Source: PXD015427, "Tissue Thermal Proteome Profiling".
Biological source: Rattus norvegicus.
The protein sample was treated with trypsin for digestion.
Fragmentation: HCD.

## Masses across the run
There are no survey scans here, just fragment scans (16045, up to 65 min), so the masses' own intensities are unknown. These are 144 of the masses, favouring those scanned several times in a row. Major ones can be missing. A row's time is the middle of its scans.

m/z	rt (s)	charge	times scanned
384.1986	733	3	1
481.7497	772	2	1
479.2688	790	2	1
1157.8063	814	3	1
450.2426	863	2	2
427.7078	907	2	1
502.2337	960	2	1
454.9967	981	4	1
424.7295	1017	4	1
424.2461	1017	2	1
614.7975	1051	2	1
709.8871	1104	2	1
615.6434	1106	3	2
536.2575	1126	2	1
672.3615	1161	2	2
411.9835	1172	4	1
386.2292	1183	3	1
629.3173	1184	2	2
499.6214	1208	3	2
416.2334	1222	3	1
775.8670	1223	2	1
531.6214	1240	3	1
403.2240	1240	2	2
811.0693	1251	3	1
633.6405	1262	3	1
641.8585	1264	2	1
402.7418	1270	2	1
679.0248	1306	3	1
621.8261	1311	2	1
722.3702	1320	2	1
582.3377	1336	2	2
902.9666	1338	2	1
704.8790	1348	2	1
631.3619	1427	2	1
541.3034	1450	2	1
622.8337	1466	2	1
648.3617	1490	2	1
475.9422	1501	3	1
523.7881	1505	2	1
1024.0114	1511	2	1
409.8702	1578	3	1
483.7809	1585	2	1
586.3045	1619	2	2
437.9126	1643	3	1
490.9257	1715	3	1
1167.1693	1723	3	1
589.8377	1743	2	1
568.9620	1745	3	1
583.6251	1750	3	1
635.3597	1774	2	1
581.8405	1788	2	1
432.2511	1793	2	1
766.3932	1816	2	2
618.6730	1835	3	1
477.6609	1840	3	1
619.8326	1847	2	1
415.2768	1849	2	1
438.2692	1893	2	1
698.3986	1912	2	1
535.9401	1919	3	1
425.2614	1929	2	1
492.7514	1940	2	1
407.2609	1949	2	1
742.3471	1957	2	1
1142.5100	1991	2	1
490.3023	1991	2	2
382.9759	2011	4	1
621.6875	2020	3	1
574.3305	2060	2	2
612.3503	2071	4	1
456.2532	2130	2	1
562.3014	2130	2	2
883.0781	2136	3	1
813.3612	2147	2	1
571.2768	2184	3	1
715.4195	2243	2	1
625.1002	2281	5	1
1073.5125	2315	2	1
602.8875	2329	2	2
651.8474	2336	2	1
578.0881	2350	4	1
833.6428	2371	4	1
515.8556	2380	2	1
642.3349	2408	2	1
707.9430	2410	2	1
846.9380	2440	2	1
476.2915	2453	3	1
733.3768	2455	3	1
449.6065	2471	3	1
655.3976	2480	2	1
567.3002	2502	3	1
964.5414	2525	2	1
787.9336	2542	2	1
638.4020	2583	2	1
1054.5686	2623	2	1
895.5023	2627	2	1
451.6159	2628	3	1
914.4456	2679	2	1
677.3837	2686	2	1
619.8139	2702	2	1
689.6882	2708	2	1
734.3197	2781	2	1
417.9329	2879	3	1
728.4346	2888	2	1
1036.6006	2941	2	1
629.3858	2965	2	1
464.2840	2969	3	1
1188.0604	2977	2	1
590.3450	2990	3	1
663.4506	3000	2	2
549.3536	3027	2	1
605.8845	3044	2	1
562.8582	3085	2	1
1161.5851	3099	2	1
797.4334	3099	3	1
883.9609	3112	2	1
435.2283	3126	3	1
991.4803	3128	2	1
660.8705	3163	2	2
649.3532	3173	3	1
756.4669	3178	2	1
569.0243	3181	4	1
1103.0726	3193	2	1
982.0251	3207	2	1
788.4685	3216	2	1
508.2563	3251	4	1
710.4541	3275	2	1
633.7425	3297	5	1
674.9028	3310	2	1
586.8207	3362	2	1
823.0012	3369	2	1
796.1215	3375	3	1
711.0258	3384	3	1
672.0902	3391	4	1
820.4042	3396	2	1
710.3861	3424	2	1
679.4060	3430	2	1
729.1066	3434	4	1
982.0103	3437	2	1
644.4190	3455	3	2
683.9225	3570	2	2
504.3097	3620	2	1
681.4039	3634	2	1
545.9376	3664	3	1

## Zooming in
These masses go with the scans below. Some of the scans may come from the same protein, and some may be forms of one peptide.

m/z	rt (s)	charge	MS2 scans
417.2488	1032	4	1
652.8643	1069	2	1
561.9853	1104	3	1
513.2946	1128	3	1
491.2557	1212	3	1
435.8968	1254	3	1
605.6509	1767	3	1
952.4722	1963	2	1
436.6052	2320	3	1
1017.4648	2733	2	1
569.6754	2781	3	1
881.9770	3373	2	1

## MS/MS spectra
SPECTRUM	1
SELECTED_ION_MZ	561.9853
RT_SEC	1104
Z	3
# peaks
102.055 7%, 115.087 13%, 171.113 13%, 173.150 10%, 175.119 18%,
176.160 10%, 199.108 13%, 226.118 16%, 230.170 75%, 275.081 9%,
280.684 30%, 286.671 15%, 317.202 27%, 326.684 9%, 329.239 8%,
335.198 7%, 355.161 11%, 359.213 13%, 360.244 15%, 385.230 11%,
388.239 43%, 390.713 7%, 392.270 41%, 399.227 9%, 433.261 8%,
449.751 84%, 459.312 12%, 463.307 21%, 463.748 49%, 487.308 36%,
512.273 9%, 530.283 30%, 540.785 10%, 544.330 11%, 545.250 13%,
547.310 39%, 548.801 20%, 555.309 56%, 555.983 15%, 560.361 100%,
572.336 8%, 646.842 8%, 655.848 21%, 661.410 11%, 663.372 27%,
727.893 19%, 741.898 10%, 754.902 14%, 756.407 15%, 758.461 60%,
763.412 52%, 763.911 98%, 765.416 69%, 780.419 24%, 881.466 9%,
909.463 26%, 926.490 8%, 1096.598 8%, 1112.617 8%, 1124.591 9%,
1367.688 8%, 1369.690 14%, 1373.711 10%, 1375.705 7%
Fragment assignments:
| m/z | ion |
|---|---|
| 560.361 | y3 +P[Oxidation]AK[TMT6plex] |
| 280.684 | y3²⁺ |
| 661.410 | y4 +T |
| 758.461 | y5 +P |
| 1112.617 | y8 +PQE |
| 663.372 | y10²⁺ +GR |
| 359.213 | b1 +[TMT6plex]-E |
| 572.336 | b3 +GR |
| 286.671 | b3²⁺ |
| 335.198 | b4²⁺ +P |
| 399.227 | b5²⁺ +Q |
| 926.490 | b6 +E |
| 463.748 | b6²⁺ |
| 512.273 | b7²⁺ +P |
| 1124.591 | b8 +T |
| 555.309 | b3-NH3 |
| 326.684 | b4-NH3²⁺ |
| 780.419 | b5-NH3 |
| 390.713 | b5-NH3²⁺ |
| 909.463 | b6-NH3 |
| 388.239 | a2 |
| 1096.598 | a8 |
| 555.983 | parent-H2O³⁺ |
| 355.161 | internal PQE |
| 102.055 | immonium E |
| 230.170 | intact tag |
Putative peptide: [TMT6plex]-EGRPQEPTP[Oxidation]AK[TMT6plex]
Confidence: about even, 50%
Other possibilities: anything else, about even, 50%

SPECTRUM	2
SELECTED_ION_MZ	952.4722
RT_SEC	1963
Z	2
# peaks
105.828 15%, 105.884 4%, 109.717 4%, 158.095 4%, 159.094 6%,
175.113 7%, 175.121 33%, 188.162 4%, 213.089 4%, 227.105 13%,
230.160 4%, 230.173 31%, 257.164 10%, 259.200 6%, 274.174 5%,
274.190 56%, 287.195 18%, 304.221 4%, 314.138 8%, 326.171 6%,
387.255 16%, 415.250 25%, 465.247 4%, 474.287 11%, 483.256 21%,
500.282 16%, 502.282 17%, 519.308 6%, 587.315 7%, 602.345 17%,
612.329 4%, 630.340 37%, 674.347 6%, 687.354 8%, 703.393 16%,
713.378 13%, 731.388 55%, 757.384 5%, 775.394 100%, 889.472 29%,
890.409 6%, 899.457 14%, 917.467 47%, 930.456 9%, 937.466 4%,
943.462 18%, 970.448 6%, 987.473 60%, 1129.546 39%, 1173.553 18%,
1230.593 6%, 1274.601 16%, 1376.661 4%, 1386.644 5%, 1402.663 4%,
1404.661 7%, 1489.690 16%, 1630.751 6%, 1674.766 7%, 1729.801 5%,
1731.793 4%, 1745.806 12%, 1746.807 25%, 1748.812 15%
Fragment assignments:
| m/z | ion |
|---|---|
| 175.121 | y1 +R |
| 274.190 | y2 +V |
| 500.282 | y4 +PE |
| 587.315 | y5 +S |
| 674.347 | y6 +S |
| 775.394 | y7 +T |
| 987.473 | y9 +PD |
| 1173.553 | y10 +W |
| 1274.601 | y11 +T |
| 1402.663 | y12 +Q |
| 1489.690 | y13 +S |
| 287.195 | b1 +[TMT6plex]-G |
| 415.250 | b2 +Q |
| 502.282 | b3 +S |
| 630.340 | b4 +Q |
| 731.388 | b5 +T |
| 917.467 | b6 +W |
| 1129.546 | b8 +PD |
| 1230.593 | b9 +T |
| 1404.661 | b11 +SS |
| 1630.751 | b13 +PE |
| 158.095 | y1-NH3 |
| 257.164 | y2-NH3 |
| 483.256 | y4-NH3 |
| 757.384 | y7-H2O |
| 970.448 | y9-NH3 |
| 612.329 | b4-H2O |
| 713.378 | b5-H2O |
| 899.457 | b6-H2O |
| 1386.644 | b11-H2O |
| 259.200 | a1 |
| 387.255 | a2 |
| 474.287 | a3 |
| 602.345 | a4 |
| 703.393 | a5 |
| 889.472 | a6 |
| 1376.661 | a11 |
| 943.462 | parent-H2O²⁺ |
| 326.171 | internal PEV |
| 159.094 | immonium W |
Putative peptide: [TMT6plex]-GQSQTWPDTSSPEVR
Confidence: almost certain, 99%

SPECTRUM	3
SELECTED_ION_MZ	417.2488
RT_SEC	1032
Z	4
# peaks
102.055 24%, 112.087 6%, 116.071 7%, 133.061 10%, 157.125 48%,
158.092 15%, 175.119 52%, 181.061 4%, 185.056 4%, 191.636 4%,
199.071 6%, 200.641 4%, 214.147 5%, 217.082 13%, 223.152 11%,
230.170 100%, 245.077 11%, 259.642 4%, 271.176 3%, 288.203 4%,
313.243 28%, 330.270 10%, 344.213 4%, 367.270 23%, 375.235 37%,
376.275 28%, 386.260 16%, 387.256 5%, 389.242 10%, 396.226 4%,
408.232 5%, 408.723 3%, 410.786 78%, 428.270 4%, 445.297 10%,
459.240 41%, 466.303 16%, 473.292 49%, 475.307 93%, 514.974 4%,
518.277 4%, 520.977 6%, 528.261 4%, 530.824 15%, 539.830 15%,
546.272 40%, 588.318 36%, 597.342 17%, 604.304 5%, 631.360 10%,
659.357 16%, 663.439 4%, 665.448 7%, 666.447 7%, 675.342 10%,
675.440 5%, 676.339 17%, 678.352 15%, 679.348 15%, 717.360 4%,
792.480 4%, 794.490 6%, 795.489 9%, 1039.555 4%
Fragment assignments:
| m/z | ion |
|---|---|
| 376.275 | y1 +K[TMT6plex] |
| 367.270 | y2²⁺ +K[TMT6plex] |
| 410.786 | y3²⁺ +S |
| 475.307 | y4²⁺ +E |
| 539.830 | y5²⁺ +E |
| 597.342 | y6²⁺ +D |
| 473.292 | b2 +DK[TMT6plex] |
| 588.318 | b3 +D |
| 717.360 | b4 +E |
| 466.303 | y4-H2O²⁺ |
| 530.824 | y5-H2O²⁺ |
| 445.297 | a2 |
| 102.055 | immonium E |
| 230.170 | intact tag |
Putative peptide: DK[TMT6plex]DEESK[TMT6plex]K[TMT6plex]
Confidence: highly likely, 90%

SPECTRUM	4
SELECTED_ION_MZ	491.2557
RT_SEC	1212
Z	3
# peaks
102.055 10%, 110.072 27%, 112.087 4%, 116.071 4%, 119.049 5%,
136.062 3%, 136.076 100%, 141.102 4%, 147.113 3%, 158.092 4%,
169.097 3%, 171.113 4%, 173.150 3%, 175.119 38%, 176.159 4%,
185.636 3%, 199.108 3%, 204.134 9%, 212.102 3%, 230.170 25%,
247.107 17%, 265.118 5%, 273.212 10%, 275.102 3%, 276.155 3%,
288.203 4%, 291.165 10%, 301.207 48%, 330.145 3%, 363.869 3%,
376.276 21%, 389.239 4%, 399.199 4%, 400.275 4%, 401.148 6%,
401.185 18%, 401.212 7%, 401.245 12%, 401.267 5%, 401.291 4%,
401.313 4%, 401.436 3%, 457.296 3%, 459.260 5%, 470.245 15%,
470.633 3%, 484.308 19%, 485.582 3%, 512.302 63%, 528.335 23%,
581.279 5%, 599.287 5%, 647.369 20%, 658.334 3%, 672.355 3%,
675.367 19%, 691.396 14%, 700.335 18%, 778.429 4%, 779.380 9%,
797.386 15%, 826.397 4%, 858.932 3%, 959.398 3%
Fragment assignments:
| m/z | ion |
|---|---|
| 175.119 | y1 +R |
| 470.245 | y4 +GTH |
| 599.287 | y5 +E |
| 700.335 | y6 +T |
| 797.386 | y7 +P |
| 399.199 | y7²⁺ |
| 301.207 | b1 +[TMT6plex]-A |
| 512.302 | b3 +PN |
| 675.367 | b4 +Y |
| 158.092 | y1-NH3 |
| 581.279 | y5-H2O |
| 779.380 | y7-H2O |
| 658.334 | b4-NH3 |
| 273.212 | a1 |
| 484.308 | a3 |
| 647.369 | a4 |
| 485.582 | parent-NH3³⁺ |
| 171.113 | internal PT-CO |
| 199.108 | internal PT |
| 212.102 | internal PN |
| 102.055 | immonium E |
| 110.072 | immonium H |
| 112.087 | immonium R-NH3 |
| 136.076 | immonium Y |
| 230.170 | intact tag |
Putative peptide: [TMT6plex]-APNYPTEGTHR
Confidence: almost certain, 99%

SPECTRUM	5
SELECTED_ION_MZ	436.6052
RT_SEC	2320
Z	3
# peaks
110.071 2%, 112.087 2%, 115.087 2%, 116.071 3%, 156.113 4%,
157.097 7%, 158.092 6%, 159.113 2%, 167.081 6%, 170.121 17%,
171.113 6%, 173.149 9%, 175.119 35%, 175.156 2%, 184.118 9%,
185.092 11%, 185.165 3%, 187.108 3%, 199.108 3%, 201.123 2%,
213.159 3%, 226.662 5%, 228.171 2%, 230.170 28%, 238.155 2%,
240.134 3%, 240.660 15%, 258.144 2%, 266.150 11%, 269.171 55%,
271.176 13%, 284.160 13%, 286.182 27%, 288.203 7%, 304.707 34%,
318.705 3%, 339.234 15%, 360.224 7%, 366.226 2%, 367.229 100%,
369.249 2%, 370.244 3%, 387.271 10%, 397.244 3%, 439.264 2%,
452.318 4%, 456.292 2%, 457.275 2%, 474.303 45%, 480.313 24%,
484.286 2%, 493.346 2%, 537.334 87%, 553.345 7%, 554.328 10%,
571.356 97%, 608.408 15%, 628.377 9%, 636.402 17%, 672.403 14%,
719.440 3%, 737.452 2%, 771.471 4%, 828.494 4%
Fragment assignments:
| m/z | ion |
|---|---|
| 175.119 | y1 +R |
| 288.203 | y2 +L |
| 387.271 | y3 +V |
| 474.303 | y4 +S |
| 571.356 | y5 +P |
| 286.182 | y5²⁺ |
| 672.403 | y6 +T |
| 771.471 | y7 +V |
| 828.494 | y8 +G |
| 367.229 | b1 +[TMT6plex]-H |
| 184.118 | b1²⁺ |
| 480.313 | b2 +L |
| 240.660 | b2²⁺ |
| 537.334 | b3 +G |
| 269.171 | b3²⁺ |
| 636.402 | b4 +V |
| 318.705 | b4²⁺ |
| 737.452 | b5 +T |
| 158.092 | y1-NH3 |
| 271.176 | y2-NH3 |
| 370.244 | y3-NH3 |
| 456.292 | y4-H2O |
| 457.275 | y4-NH3 |
| 553.345 | y5-H2O |
| 554.328 | y5-NH3 |
| 719.440 | b5-H2O |
| 360.224 | b5-H2O²⁺ |
| 339.234 | a1 |
| 452.318 | a2 |
| 608.408 | a4 |
| 157.097 | internal GV |
| 159.113 | internal SV-CO |
| 167.081 | internal PS-H2O |
| 171.113 | internal LG |
| 185.092 | internal PS |
| 185.165 | internal VL-CO |
| 187.108 | internal SV |
| 199.108 | internal TP |
| 201.123 | internal VT |
| 213.159 | internal VL |
| 240.134 | internal GVT-H2O |
| 258.144 | internal GVT |
| 266.150 | internal PSV-H2O |
| 284.160 | internal PSV |
| 397.244 | internal PSVL |
| 110.071 | immonium H |
| 112.087 | immonium R-NH3 |
| 230.170 | intact tag |
Putative peptide: [TMT6plex]-HLGVTPSVLR
Confidence: almost certain, 99%

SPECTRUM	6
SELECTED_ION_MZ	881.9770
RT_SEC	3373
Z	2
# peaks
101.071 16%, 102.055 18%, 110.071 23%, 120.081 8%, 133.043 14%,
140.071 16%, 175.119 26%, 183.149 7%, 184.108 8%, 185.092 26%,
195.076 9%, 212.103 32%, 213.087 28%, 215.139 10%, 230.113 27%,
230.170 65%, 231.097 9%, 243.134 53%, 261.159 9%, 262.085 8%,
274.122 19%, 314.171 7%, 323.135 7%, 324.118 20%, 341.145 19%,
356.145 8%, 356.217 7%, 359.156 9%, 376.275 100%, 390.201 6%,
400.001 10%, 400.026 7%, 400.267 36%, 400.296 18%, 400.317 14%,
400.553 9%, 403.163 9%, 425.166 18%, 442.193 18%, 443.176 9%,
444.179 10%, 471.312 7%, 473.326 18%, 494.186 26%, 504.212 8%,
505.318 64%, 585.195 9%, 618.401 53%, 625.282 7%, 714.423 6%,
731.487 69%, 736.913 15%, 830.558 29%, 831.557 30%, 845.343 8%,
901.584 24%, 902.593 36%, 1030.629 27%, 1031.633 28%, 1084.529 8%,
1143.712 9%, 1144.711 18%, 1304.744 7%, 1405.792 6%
Fragment assignments:
| m/z | ion |
|---|---|
| 376.275 | y1 +K[TMT6plex] |
| 505.318 | y2 +E |
| 618.401 | y3 +L |
| 731.487 | y4 +L |
| 830.558 | y5 +V |
| 901.584 | y6 +A |
| 1030.629 | y7 +E |
| 1143.712 | y8 +L |
| 230.113 | b2 +QT |
| 359.156 | b3 +E |
| 212.103 | b2-H2O |
| 213.087 | b2-NH3 |
| 341.145 | b3-H2O |
| 442.193 | b4-H2O |
| 443.176 | b4-NH3 |
| 101.071 | a1 |
| 215.139 | internal LE-CO |
| 231.097 | internal TE |
| 243.134 | internal LE |
| 262.085 | internal TC[Carbamidomethyl] |
| 274.122 | internal C[Carbamidomethyl]L |
| 314.171 | internal LEA |
| 356.217 | internal LLE |
| 403.163 | internal C[Carbamidomethyl]LE |
| 504.212 | internal ETC[Carbamidomethyl]L |
| 102.055 | immonium E |
| 133.043 | immonium C(cam) |
| 230.170 | intact tag |
| 831.557 | y5 iso1 |
| 1031.633 | y7 iso1 |
Putative peptide: QTETC[Carbamidomethyl]LEAVLLEK[TMT6plex]
Confidence: almost certain, 99%

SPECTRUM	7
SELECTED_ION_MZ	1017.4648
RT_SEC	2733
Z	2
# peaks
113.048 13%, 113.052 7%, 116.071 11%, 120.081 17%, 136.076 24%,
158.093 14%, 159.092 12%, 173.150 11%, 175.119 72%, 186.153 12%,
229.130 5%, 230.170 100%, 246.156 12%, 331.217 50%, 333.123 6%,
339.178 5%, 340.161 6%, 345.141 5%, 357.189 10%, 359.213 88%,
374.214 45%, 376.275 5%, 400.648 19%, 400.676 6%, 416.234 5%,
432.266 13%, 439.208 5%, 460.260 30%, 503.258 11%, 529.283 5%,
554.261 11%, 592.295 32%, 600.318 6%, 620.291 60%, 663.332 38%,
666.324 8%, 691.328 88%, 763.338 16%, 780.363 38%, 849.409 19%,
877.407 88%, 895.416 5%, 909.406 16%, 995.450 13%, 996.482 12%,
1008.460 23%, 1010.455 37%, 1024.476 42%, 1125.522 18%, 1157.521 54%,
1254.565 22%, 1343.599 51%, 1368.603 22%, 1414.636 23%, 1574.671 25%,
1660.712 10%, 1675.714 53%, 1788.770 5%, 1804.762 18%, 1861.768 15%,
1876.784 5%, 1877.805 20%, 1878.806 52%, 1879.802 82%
Fragment assignments:
| m/z | ion |
|---|---|
| 175.119 | y1 +R |
| 246.156 | y2 +A |
| 374.214 | y3 +Q |
| 503.258 | y4 +E |
| 666.324 | y5 +Y |
| 780.363 | y6 +N |
| 909.406 | y7 +E |
| 1010.455 | y8 +T |
| 1157.521 | y9 +F |
| 1343.599 | y10 +W |
| 1414.636 | y11 +A |
| 1574.671 | y12 +C[Carbamidomethyl] |
| 1675.714 | y13 +T |
| 359.213 | b1 +[TMT6plex]-E |
| 460.260 | b2 +T |
| 620.291 | b3 +C[Carbamidomethyl] |
| 691.328 | b4 +A |
| 877.407 | b5 +W |
| 1024.476 | b6 +F |
| 1125.522 | b7 +T |
| 1254.565 | b8 +E |
| 1368.603 | b9 +N |
| 1660.712 | b11 +YE |
| 1788.770 | b12 +Q |
| 158.093 | y1-NH3 |
| 229.130 | y2-NH3 |
| 357.189 | y3-NH3 |
| 763.338 | y6-NH3 |
| 331.217 | a1 |
| 432.266 | a2 |
| 592.295 | a3 |
| 663.332 | a4 |
| 849.409 | a5 |
| 996.482 | a6 |
| 1008.460 | parent-H2O²⁺ |
| 333.123 | internal TC[Carbamidomethyl]A |
| 345.141 | internal TEN |
| 120.081 | immonium F |
| 136.076 | immonium Y |
| 159.092 | immonium W |
| 230.170 | intact tag |
Putative peptide: [TMT6plex]-ETC[Carbamidomethyl]AWFTENYEQAR
Confidence: almost certain, 99%

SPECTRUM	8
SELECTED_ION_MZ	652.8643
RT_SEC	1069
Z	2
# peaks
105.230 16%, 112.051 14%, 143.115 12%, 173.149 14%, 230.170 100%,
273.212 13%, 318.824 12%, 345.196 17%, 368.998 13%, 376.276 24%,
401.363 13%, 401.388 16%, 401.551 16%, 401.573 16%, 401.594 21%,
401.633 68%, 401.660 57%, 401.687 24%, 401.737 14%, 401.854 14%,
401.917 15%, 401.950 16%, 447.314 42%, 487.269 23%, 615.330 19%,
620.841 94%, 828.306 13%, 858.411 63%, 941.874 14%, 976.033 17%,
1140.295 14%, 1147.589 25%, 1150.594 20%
Fragment assignments:
| m/z | ion |
|---|---|
| 376.276 | y1 +K[TMT6plex] |
| 447.314 | y2 +A |
| 345.196 | b1 +[TMT6plex]-D |
| 487.269 | b3 +AA |
| 615.330 | b4 +Q |
| 858.411 | b6 +QD |
| 230.170 | intact tag |
Putative peptide: [TMT6plex]-DAAQQDAK[TMT6plex]
Confidence: more likely than not, 75%
Other possibilities: anything else, less likely, 25%

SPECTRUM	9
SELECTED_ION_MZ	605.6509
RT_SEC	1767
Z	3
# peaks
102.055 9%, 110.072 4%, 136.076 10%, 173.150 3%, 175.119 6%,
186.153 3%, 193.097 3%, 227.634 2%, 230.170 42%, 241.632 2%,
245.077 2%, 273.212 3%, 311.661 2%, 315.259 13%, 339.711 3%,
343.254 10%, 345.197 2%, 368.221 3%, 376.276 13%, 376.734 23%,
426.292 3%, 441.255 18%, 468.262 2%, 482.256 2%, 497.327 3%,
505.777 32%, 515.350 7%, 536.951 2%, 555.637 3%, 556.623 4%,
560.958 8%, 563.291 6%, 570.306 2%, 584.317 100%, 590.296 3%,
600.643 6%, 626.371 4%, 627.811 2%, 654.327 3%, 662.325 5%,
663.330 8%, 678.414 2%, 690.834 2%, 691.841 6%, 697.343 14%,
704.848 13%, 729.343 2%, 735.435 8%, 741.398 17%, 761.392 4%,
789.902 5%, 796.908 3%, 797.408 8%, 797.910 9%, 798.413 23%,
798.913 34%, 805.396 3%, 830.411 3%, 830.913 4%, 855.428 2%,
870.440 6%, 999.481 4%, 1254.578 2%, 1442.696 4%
Fragment assignments:
| m/z | ion |
|---|---|
| 376.276 | y1 +K[TMT6plex] |
| 376.734 | y4²⁺ +GYR |
| 441.255 | y5²⁺ +E |
| 505.777 | y6²⁺ +E |
| 563.291 | y7²⁺ +D |
| 627.811 | y8²⁺ +E |
| 663.330 | y9²⁺ +A |
| 343.254 | b1 +[TMT6plex]-L |
| 805.396 | b5 |
| 515.350 | y2-NH3 |
| 678.414 | y3-NH3 |
| 339.711 | y3-NH3²⁺ |
| 735.435 | y4-NH3 |
| 368.221 | y4-NH3²⁺ |
| 654.327 | y9-H2O²⁺ |
| 426.292 | b2-CH4SO |
| 497.327 | b3-CH4SO |
| 626.371 | b4-CH4SO |
| 741.398 | b5-CH4SO |
| 870.440 | b6-CH4SO |
| 999.481 | b7-CH4SO |
| 315.259 | a1 |
| 584.317 | parent-CH4SO³⁺ |
| 102.055 | immonium E |
| 136.076 | immonium Y |
| 230.170 | intact tag |
Putative peptide: [TMT6plex]-LM[Oxidation]AEDEEGYRK[TMT6plex]
Confidence: almost certain, 99%

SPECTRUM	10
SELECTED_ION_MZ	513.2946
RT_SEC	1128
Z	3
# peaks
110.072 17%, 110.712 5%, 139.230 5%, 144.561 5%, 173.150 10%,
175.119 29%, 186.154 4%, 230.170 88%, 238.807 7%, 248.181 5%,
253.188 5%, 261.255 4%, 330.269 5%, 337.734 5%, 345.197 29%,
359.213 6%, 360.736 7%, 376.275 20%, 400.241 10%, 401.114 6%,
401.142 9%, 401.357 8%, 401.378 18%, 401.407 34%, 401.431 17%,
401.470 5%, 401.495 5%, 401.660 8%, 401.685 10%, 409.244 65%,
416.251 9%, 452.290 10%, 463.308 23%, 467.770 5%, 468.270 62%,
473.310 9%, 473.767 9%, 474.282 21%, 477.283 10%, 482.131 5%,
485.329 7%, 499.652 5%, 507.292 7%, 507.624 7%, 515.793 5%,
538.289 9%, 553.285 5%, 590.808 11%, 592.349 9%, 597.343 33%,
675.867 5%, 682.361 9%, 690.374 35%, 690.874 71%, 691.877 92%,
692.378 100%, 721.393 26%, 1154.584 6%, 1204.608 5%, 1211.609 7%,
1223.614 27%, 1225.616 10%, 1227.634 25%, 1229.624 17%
Fragment assignments:
| m/z | ion |
|---|---|
| 376.275 | y1 +K[TMT6plex] |
| 463.308 | y2 +S |
| 592.349 | y3 +E |
| 721.393 | y4 +E |
| 597.343 | y6²⁺ +K[TMT6plex]D |
| 345.197 | b1 +[TMT6plex]-D |
| 409.244 | b3²⁺ +K[TMT6plex]D |
| 473.767 | b4²⁺ +E |
| 538.289 | b5²⁺ +E |
| 400.241 | b3-H2O²⁺ |
| 507.292 | parent-H2O³⁺ |
| 507.624 | parent-NH3³⁺ |
| 230.170 | intact tag |
Putative peptide: [TMT6plex]-DK[TMT6plex]DEESK[TMT6plex]
Confidence: highly likely, 95%

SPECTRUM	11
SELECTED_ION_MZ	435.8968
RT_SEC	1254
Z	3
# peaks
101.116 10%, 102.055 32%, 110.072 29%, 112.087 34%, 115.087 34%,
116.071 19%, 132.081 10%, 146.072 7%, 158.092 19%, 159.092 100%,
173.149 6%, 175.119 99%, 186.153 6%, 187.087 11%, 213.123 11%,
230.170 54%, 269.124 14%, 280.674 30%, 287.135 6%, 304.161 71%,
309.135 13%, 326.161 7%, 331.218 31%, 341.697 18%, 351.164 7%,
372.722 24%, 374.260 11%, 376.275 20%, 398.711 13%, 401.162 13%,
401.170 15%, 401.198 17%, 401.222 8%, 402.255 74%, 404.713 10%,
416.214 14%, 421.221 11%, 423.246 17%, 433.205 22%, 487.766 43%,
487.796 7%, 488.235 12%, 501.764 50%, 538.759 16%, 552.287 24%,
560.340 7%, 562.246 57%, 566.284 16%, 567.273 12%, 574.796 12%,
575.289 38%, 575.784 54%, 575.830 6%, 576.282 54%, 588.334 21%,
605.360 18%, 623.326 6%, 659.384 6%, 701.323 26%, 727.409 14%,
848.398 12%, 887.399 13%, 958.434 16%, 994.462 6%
Fragment assignments:
| m/z | ion |
|---|---|
| 175.119 | y1 +R |
| 304.161 | y2 +E |
| 433.205 | y3 +E |
| 562.246 | y4 +E |
| 488.235 | y7²⁺ +AWR |
| 331.218 | b1 +[TMT6plex]-T |
| 402.255 | b2 +A |
| 588.334 | b3 +W |
| 372.722 | b4²⁺ +R |
| 501.764 | b6²⁺ +EE |
| 566.284 | b7²⁺ +E |
| 158.092 | y1-NH3 |
| 287.135 | y2-NH3 |
| 701.323 | y5-NH3 |
| 351.164 | y5-NH3²⁺ |
| 887.399 | y6-NH3 |
| 958.434 | y7-NH3 |
| 727.409 | b4-NH3 |
| 374.260 | a2 |
| 560.340 | a3 |
| 102.055 | immonium E |
| 112.087 | immonium R-NH3 |
| 159.092 | immonium W |
| 230.170 | intact tag |
Putative peptide: [TMT6plex]-TAWREEER
Confidence: almost certain, 99%

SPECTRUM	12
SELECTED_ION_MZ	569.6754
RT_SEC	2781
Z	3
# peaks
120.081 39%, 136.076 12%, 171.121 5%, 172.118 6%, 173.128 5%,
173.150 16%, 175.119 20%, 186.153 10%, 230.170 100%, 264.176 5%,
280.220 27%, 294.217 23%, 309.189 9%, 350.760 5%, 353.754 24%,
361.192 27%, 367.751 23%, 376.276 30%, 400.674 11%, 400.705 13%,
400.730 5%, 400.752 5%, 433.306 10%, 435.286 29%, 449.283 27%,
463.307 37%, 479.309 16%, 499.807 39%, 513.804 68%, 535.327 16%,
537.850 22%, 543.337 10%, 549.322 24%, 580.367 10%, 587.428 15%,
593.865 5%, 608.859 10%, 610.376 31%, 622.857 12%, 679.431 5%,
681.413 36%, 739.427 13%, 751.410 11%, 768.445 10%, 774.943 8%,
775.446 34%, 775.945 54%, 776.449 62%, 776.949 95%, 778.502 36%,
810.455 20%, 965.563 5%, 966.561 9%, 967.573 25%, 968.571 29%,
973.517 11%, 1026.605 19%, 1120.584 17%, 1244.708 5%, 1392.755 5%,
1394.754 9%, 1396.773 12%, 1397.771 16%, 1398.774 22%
Fragment assignments:
| m/z | ion |
|---|---|
| 376.276 | y1 +K[TMT6plex] |
| 463.307 | y2 +S |
| 610.376 | y3 +F |
| 681.413 | y4 +A |
| 810.455 | y5 +E |
| 973.517 | y6 +Y |
| 1120.584 | y7 +F |
| 587.428 | b1 +[TMT6plex]-K[TMT6plex] |
| 294.217 | b1²⁺ |
| 367.751 | b2²⁺ +F |
| 449.283 | b3²⁺ +Y |
| 1026.605 | b4 +E |
| 513.804 | b4²⁺ |
| 549.322 | b5²⁺ +A |
| 1244.708 | b6 +F |
| 622.857 | b6²⁺ |
| 120.081 | immonium F |
| 136.076 | immonium Y |
| 230.170 | intact tag |
Putative peptide: [TMT6plex]-K[TMT6plex]FYEAFSK[TMT6plex]
Confidence: almost certain, 99%

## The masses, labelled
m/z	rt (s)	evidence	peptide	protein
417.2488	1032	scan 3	DK[TMT6plex]DEESK[TMT6plex]K[TMT6plex]	Smarca4
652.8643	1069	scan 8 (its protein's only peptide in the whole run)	[TMT6plex]-DAAQQDAK[TMT6plex] (uncertain)	Ubfd1, if the peptide is right (rests on one peptide)
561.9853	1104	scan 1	[TMT6plex]-EGRPQEPTP[Oxidation]AK[TMT6plex] (only a guess)	Srrm2, if the peptide is right
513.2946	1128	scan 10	[TMT6plex]-DK[TMT6plex]DEESK[TMT6plex]	Smarca4
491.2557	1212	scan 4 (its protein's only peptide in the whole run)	[TMT6plex]-APNYPTEGTHR	Nif3l1 (rests on one peptide)
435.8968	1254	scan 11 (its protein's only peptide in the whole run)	[TMT6plex]-TAWREEER	Supt6h (rests on one peptide)
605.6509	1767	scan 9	[TMT6plex]-LM[Oxidation]AEDEEGYRK[TMT6plex]	Smarca4
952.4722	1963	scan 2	[TMT6plex]-GQSQTWPDTSSPEVR	Srrm2
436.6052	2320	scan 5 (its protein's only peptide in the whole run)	[TMT6plex]-HLGVTPSVLR	Tpp1 (rests on one peptide)
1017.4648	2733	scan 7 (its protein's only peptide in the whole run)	[TMT6plex]-ETC[Carbamidomethyl]AWFTENYEQAR	Gfus (rests on one peptide)
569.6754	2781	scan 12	[TMT6plex]-K[TMT6plex]FYEAFSK[TMT6plex]	Hsp90ab1
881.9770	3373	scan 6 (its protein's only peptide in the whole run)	QTETC[Carbamidomethyl]LEAVLLEK[TMT6plex]	Psmg1 (rests on one peptide)

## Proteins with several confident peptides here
- Scans 3, 9 and 10: 3 peptides of SWI/SNF-related matrix-associated actin-dependent regulator of chromatin subfamily A member 4 (Smarca4, Q8K1P7). These scans cover residues 530-540 and 1399-1406 of its 1613 residues.